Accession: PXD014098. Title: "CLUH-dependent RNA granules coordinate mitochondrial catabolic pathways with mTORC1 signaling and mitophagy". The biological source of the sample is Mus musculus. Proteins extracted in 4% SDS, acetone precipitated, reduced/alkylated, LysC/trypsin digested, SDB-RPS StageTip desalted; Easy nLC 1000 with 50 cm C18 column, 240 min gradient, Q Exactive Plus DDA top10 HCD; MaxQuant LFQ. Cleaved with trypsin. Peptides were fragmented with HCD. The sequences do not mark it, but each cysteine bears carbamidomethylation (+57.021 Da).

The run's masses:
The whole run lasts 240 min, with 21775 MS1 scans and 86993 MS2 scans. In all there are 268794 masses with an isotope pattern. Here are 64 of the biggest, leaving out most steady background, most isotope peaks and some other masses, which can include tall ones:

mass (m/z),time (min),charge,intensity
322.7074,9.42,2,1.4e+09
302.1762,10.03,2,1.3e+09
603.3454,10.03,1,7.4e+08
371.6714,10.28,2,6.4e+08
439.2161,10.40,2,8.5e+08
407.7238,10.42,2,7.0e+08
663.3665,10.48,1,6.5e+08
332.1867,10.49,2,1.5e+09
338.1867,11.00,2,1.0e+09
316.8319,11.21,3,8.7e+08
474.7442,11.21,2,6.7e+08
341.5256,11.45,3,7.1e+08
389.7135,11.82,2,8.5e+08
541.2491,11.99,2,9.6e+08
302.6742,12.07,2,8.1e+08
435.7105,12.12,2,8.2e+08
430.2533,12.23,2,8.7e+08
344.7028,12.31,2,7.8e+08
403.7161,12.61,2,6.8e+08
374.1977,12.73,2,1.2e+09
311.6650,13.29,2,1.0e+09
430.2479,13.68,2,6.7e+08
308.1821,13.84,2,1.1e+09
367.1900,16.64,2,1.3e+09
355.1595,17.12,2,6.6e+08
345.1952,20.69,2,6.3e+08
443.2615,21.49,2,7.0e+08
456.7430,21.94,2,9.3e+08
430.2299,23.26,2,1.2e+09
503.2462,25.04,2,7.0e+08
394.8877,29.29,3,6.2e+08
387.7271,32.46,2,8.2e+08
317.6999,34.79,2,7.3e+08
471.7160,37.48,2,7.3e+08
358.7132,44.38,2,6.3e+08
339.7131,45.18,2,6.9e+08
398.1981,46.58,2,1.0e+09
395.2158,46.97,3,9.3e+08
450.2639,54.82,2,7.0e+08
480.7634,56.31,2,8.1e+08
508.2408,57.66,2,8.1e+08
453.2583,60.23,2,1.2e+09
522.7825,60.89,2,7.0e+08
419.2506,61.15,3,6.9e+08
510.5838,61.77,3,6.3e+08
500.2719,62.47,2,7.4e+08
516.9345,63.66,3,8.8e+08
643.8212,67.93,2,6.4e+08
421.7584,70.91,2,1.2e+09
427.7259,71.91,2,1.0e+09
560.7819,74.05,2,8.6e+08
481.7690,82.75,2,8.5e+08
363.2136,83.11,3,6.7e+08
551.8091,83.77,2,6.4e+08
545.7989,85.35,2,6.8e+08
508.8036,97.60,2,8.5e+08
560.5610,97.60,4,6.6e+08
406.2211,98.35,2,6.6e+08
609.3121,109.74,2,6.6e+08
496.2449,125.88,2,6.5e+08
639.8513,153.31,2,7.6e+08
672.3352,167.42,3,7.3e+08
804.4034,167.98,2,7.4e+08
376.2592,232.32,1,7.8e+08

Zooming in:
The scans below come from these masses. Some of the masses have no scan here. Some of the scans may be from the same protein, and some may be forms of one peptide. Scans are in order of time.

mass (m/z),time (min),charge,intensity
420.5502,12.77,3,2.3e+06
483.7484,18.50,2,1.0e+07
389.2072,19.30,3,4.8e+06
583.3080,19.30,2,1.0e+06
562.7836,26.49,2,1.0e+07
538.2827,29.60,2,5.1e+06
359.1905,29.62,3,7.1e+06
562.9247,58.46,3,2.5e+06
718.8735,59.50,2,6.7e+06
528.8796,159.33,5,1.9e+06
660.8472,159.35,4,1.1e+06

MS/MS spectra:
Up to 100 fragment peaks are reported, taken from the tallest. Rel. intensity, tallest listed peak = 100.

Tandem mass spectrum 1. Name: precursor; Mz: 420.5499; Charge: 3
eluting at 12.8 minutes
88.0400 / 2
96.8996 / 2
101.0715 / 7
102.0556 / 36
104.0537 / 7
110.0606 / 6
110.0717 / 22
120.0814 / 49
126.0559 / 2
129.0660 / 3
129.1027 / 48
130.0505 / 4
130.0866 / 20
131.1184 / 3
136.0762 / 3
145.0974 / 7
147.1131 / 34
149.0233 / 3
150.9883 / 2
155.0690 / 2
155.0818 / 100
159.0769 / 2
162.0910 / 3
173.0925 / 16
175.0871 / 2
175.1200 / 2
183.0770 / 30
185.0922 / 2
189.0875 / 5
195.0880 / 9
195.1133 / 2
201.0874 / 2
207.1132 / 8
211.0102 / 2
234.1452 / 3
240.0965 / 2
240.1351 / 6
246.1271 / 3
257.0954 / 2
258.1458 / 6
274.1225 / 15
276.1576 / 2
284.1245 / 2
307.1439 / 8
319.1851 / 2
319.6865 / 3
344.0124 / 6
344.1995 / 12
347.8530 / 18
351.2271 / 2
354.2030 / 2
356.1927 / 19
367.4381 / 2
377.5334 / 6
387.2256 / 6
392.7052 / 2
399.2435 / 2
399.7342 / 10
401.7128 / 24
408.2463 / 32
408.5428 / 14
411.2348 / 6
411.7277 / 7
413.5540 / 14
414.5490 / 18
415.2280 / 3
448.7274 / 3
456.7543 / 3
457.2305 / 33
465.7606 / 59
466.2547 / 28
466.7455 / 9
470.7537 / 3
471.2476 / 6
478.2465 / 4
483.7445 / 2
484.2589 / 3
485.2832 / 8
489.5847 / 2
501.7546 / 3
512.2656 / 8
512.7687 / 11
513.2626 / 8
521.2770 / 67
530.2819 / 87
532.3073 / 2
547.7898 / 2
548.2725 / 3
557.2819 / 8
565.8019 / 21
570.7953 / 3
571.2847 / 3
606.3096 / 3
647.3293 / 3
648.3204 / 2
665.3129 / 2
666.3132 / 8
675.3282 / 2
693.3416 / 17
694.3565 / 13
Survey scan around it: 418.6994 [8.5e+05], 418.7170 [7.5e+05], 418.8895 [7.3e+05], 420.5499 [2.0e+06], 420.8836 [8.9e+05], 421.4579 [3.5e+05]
Ranked matches:
1. EAEDNLRREK (99%)
Peak assignments: y1 at 147.1131 | y2 at 276.1576 | y5^2 at 351.2271 | y6^2 at 408.2463 | y7^2 at 465.7606 | y8^2 at 530.2819 | y9^2 at 565.8019 | y9^3 at 377.5334 | b2 at 201.0874 | y1-H2O at 129.1027 | y1-NH3 at 130.0866 | y2-H2O at 258.1458 | y3-NH3 at 415.2280 | y6-H2O^2 at 399.2435 | y6-NH3^2 at 399.7342 | y7-H2O^2 at 456.7543 | y8-H2O^2 at 521.2770 | y9-NH3^2 at 557.2819 | b2-H2O at 183.0770 | b8-H2O^2 at 483.7445 | a1 at 102.0556 | a2 at 173.0925 | precursor-H2O^3 at 414.5490 | immonium D at 88.0400

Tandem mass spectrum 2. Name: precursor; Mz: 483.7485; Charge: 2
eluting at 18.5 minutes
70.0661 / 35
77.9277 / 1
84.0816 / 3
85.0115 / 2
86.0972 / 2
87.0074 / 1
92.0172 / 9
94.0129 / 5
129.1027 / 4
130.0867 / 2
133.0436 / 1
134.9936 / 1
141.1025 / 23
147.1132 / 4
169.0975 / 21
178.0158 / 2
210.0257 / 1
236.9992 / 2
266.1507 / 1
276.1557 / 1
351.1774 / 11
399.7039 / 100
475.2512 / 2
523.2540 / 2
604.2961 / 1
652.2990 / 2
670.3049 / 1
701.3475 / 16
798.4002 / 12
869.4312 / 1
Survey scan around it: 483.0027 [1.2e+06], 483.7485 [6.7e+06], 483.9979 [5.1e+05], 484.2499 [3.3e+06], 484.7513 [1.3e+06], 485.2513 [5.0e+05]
Ranked matches:
1. PAPPEAQEK (99%)
Peak assignments: y1 at 147.1132 | y2 at 276.1557 | y4 at 475.2512 | y5 at 604.2961 | y6 at 701.3475 | y6^2 at 351.1774 | y7 at 798.4002 | y7^2 at 399.7039 | y8 at 869.4312 | b2 at 169.0975 | b3 at 266.1507 | y1-H2O at 129.1027 | y1-NH3 at 130.0867 | a2 at 141.1025 | int. PPEAQ at 523.2540 | int. PPEAQE at 652.2990 | immonium P at 70.0661 | immonium K-NH3 at 84.0816

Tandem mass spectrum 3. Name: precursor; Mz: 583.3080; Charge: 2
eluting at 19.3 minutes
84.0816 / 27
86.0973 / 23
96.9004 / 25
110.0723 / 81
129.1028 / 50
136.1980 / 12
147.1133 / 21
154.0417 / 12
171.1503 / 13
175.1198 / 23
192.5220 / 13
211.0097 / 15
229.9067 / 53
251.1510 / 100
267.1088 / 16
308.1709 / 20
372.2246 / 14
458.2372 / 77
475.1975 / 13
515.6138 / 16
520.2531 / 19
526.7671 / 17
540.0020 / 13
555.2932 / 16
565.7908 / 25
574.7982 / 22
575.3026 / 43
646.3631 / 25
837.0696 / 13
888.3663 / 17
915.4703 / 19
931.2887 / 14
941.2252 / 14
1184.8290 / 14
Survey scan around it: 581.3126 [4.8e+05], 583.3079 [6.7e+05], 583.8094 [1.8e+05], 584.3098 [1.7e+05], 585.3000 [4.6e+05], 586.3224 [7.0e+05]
Ranked matches:
1. LHGPDSERVR (99%)
Peak assignments: y1 at 175.1198 | y5 at 646.3631 | y8 at 915.4703 | y8^2 at 458.2372 | y9^2 at 526.7671 | b2 at 251.1510 | b3 at 308.1709 | b5 at 520.2531 | precursor-NH3^2 at 574.7982 | immonium L/I at 86.0973 | immonium H at 110.0723

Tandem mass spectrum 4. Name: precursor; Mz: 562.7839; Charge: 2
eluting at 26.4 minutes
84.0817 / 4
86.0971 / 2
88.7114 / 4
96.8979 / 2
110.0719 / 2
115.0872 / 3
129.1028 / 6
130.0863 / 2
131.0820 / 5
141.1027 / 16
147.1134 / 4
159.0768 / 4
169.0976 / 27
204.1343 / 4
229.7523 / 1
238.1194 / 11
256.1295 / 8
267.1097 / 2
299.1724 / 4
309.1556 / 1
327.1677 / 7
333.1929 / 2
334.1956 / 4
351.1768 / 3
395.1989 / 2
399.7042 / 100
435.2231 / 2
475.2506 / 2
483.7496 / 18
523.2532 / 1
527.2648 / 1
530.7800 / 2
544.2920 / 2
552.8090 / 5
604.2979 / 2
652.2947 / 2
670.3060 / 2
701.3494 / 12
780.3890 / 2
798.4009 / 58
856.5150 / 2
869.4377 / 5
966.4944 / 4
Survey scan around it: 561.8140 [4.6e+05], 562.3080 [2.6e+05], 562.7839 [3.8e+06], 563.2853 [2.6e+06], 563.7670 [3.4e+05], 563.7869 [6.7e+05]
Relative to scan 2, the neutral mass is about 158.07 Da heavier. Recurring here: that scan's y1, y4, y5, y6, y6^2, y7, y7^2 and y8. Moved by the same mass: scan 2's b2 to 327.1677 (b4 here).
Ranked matches:
1. ASPAPPEAQEK (99%)
Peak assignments: y1 at 147.1134 | y4 at 475.2506 | y5 at 604.2979 | y6 at 701.3494 | y6^2 at 351.1768 | y7 at 798.4009 | y7^2 at 399.7042 | y8 at 869.4377 | y8^2 at 435.2231 | y9 at 966.4944 | y9^2 at 483.7496 | y10^2 at 527.2648 | b2 at 159.0768 | b3 at 256.1295 | b4 at 327.1677 | y1-H2O at 129.1028 | y1-NH3 at 130.0863 | y7-H2O at 780.3890 | b3-H2O at 238.1194 | b4-H2O at 309.1556 | a2 at 131.0820 | a4 at 299.1724 | int. PA-CO at 141.1027 | int. PA at 169.0976 | int. PPEAQ at 523.2532 | int. PPEAQE at 652.2947 | immonium K-NH3 at 84.0817

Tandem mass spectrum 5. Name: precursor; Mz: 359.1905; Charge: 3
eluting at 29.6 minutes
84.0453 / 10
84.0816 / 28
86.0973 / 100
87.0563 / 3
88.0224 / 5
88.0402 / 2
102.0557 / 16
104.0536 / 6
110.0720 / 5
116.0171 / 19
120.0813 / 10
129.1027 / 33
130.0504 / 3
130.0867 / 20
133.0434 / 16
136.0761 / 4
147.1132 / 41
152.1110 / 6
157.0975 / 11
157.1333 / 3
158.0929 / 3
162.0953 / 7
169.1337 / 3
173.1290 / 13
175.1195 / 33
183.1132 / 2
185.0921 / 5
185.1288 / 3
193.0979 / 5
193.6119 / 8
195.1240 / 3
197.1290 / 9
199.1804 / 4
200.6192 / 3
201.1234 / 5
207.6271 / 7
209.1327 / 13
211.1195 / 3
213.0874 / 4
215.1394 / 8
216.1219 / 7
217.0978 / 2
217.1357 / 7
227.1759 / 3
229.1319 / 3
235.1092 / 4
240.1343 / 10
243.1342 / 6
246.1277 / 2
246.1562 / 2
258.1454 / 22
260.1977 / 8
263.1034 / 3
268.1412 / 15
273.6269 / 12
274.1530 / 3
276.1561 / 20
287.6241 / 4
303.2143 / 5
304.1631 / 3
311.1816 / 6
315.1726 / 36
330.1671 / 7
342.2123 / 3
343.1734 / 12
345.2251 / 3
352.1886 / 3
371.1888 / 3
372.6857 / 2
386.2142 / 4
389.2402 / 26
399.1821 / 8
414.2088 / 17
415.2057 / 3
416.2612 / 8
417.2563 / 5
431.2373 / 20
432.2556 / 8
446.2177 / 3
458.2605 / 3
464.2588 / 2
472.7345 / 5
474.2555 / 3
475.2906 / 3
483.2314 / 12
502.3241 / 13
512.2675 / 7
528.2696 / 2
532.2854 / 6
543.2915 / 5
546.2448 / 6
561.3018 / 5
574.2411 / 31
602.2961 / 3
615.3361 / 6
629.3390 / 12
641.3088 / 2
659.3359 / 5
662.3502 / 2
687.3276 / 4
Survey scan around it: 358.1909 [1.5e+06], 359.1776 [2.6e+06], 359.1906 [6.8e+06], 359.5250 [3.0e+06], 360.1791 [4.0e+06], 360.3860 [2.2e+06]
Ranked matches:
1. ARDACIIEK (99%)
Peak assignments: y1 at 147.1132 | y2 at 276.1561 | y3 at 389.2402 | y3^2 at 195.1240 | y4 at 502.3241 | y5 at 662.3502 | b3 at 343.1734 | b4 at 414.2088 | b5 at 574.2411 | b5^2 at 287.6241 | b6 at 687.3276 | y1-H2O at 129.1027 | y1-NH3 at 130.0867 | y2-H2O at 258.1454 | b2-NH3 at 211.1195 | a4 at 386.2142 | a5 at 546.2448 | immonium E-H2O at 84.0453 | immonium K-NH3 at 84.0816 | immonium L/I at 86.0973 | immonium D at 88.0402 | immonium E at 102.0557 | immonium C(cam) at 133.0434

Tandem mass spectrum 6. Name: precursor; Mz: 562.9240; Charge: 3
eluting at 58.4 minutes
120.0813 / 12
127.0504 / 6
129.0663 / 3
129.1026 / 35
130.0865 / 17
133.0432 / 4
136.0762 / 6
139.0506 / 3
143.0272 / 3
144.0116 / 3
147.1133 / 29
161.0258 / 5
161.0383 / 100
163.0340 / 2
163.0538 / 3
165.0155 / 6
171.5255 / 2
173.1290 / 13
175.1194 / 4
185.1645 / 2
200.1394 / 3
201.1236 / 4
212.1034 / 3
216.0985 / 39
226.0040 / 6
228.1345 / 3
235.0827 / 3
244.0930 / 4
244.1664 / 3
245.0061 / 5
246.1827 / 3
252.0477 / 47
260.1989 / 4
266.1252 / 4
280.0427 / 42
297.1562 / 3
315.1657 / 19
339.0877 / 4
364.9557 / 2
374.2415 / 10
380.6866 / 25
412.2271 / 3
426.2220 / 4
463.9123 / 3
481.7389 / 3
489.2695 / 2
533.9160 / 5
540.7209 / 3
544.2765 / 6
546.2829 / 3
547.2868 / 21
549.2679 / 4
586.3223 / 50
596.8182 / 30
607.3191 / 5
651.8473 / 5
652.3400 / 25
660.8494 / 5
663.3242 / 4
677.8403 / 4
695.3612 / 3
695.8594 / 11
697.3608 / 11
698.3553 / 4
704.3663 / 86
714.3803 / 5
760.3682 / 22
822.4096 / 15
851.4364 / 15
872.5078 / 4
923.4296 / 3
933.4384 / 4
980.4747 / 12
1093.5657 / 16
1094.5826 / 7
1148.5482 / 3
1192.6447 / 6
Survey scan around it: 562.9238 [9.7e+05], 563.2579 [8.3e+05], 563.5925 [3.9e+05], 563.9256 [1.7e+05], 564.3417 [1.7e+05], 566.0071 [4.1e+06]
Ranked matches: not identified

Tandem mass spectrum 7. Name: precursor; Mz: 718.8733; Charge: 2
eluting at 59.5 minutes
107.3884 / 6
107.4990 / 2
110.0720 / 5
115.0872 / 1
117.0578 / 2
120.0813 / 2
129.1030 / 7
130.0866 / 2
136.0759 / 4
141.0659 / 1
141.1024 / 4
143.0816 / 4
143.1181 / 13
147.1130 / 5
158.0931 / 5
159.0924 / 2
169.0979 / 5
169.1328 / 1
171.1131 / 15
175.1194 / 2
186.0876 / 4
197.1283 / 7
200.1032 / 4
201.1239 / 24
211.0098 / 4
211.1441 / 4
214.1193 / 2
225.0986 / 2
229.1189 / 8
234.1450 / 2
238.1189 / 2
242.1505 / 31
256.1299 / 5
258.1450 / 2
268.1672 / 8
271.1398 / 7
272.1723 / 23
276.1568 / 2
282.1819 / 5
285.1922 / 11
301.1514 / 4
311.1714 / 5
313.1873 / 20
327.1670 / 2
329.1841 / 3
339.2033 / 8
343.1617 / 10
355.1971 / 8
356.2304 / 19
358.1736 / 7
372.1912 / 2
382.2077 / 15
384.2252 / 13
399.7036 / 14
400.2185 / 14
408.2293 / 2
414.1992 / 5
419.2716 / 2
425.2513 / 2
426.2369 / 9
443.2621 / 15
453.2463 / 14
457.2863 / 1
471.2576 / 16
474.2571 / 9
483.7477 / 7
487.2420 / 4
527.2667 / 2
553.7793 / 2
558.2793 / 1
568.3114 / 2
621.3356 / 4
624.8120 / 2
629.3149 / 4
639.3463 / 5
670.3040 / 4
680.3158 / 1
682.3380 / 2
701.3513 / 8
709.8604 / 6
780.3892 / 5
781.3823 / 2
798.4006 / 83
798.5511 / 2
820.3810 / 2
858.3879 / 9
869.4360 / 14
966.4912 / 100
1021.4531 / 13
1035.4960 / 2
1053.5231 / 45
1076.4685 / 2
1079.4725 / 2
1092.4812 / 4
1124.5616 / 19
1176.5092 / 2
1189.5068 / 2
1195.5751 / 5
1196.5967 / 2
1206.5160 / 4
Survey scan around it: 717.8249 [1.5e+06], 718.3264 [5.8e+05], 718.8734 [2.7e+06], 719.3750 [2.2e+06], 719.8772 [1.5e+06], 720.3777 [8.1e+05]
Relative to scan 4, the neutral mass is about 312.18 Da heavier. Recurring here: that scan's y1, y6, y7, y7^2, y8, y9, y9^2 and y10^2. Shifted by that mass: scan 4's b2 to 471.2576 (b6 here), b3 to 568.3114 (b7 here), b4 to 639.3463 (b8 here).
Ranked matches:
1. GLAAASPAPPEAQEK (99%)
Peak assignments: y1 at 147.1130 | y2 at 276.1568 | y6 at 701.3513 | y7 at 798.4006 | y7^2 at 399.7036 | y8 at 869.4360 | y9 at 966.4912 | y9^2 at 483.7477 | y10 at 1053.5231 | y10^2 at 527.2667 | y11 at 1124.5616 | b2 at 171.1131 | b3 at 242.1505 | b4 at 313.1873 | b5 at 384.2252 | b6 at 471.2576 | b7 at 568.3114 | b8 at 639.3463 | y1-H2O at 129.1030 | y1-NH3 at 130.0866 | y2-H2O at 258.1450 | y7-H2O at 780.3892 | y11-H2O^2 at 553.7793 | y13-H2O^2 at 624.8120 | b6-H2O at 453.2463 | b8-H2O at 621.3356 | a2 at 143.1181 | a4 at 285.1922 | a5 at 356.2304 | a6 at 443.2621 | int. AA-CO at 115.0872 | int. PA-CO at 141.1024 | int. AA at 143.0816 | int. PA at 169.0979 | int. AQ at 200.1032 | int. AAA at 214.1193 | int. ASP-H2O at 238.1189 | int. ASP at 256.1299 | int. AAAS at 301.1514 | int. AASP at 327.1670

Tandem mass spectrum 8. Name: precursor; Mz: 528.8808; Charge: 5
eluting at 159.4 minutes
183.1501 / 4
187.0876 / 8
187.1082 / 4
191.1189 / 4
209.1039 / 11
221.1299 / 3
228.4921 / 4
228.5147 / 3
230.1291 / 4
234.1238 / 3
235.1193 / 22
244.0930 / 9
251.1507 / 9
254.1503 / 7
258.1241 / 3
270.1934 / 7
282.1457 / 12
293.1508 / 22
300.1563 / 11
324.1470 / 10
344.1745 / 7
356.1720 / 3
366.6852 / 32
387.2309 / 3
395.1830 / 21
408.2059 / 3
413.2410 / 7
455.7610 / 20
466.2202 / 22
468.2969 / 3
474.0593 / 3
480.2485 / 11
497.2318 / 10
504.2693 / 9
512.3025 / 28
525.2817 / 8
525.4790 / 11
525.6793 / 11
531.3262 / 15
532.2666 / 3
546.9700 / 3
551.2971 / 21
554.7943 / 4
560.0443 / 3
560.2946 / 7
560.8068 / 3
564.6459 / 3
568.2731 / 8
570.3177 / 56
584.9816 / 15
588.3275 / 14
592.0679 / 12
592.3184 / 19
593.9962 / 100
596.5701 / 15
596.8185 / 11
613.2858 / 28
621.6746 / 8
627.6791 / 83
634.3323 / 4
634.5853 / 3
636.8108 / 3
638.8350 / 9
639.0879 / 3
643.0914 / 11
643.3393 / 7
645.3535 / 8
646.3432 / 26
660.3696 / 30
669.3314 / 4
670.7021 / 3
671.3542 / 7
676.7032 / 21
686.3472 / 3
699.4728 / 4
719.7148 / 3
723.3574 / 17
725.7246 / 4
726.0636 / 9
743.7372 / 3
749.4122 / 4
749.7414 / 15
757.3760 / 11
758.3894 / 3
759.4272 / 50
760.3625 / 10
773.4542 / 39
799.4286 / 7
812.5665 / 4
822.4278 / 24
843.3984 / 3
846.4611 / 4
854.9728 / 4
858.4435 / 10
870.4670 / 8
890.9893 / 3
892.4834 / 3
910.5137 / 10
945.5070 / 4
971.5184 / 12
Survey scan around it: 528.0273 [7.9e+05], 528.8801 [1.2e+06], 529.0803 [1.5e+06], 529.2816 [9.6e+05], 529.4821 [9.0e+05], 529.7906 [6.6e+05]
Ranked matches:
1. AWHAFFTAAERLSELHLEVREK (99%)
Peak assignments: y4 at 531.3262 | y5 at 660.3696 | y6 at 773.4542 | y6^2 at 387.2309 | y7 at 910.5137 | y7^2 at 455.7610 | y8^2 at 512.3025 | y14^2 at 854.9728 | y14^3 at 570.3177 | y15^3 at 593.9962 | y16^3 at 627.6791 | y17^3 at 676.7032 | y18^3 at 725.7246 | b2 at 258.1241 | b3 at 395.1830 | b4 at 466.2202 | b5 at 613.2858 | b6 at 760.3625 | y5-NH3 at 643.3393 | y14-NH3^2 at 846.4611 | b7-H2O at 843.3984 | a2 at 230.1291 | precursor-H2O^5 at 525.2817 | precursor-NH3^5 at 525.4790 | int. HA at 209.1039 | int. LH at 251.1507 | int. RL at 270.1934 | int. WH at 324.1470 | int. HAF at 356.1720 | precursor-NH3^5+i at 525.6793 | y18^3+i at 726.0636

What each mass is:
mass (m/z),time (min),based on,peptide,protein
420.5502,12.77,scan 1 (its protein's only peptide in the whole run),EAEDNLRREK,Nars1 (rests on one peptide)
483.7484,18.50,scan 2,PAPPEAQEK,Cox17
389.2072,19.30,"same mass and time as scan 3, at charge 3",LHGPDSERVR,Pacsin3
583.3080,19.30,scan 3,LHGPDSERVR,Pacsin3
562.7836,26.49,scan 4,ASPAPPEAQEK,Cox17
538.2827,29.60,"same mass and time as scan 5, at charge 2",ARDACIIEK,Cox17
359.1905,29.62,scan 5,ARDACIIEK,Cox17
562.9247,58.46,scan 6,unlabelled,-
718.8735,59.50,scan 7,GLAAASPAPPEAQEK,Cox17
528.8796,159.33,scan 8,AWHAFFTAAERLSELHLEVREK,Pacsin3
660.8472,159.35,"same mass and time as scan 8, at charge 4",AWHAFFTAAERLSELHLEVREK,Pacsin3

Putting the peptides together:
- Scans 2, 4, 5 and 7: 4 peptides of Cytochrome c oxidase copper chaperone (Cox17, P56394). These scans cover residues 3-17 and 32-40 of its 63 residues.
- Scans 3 and 8: 2 peptides of Protein kinase C and casein kinase II substrate protein 3 (Pacsin3, Q99JB8). These scans cover residues 80-111 of its 424 residues.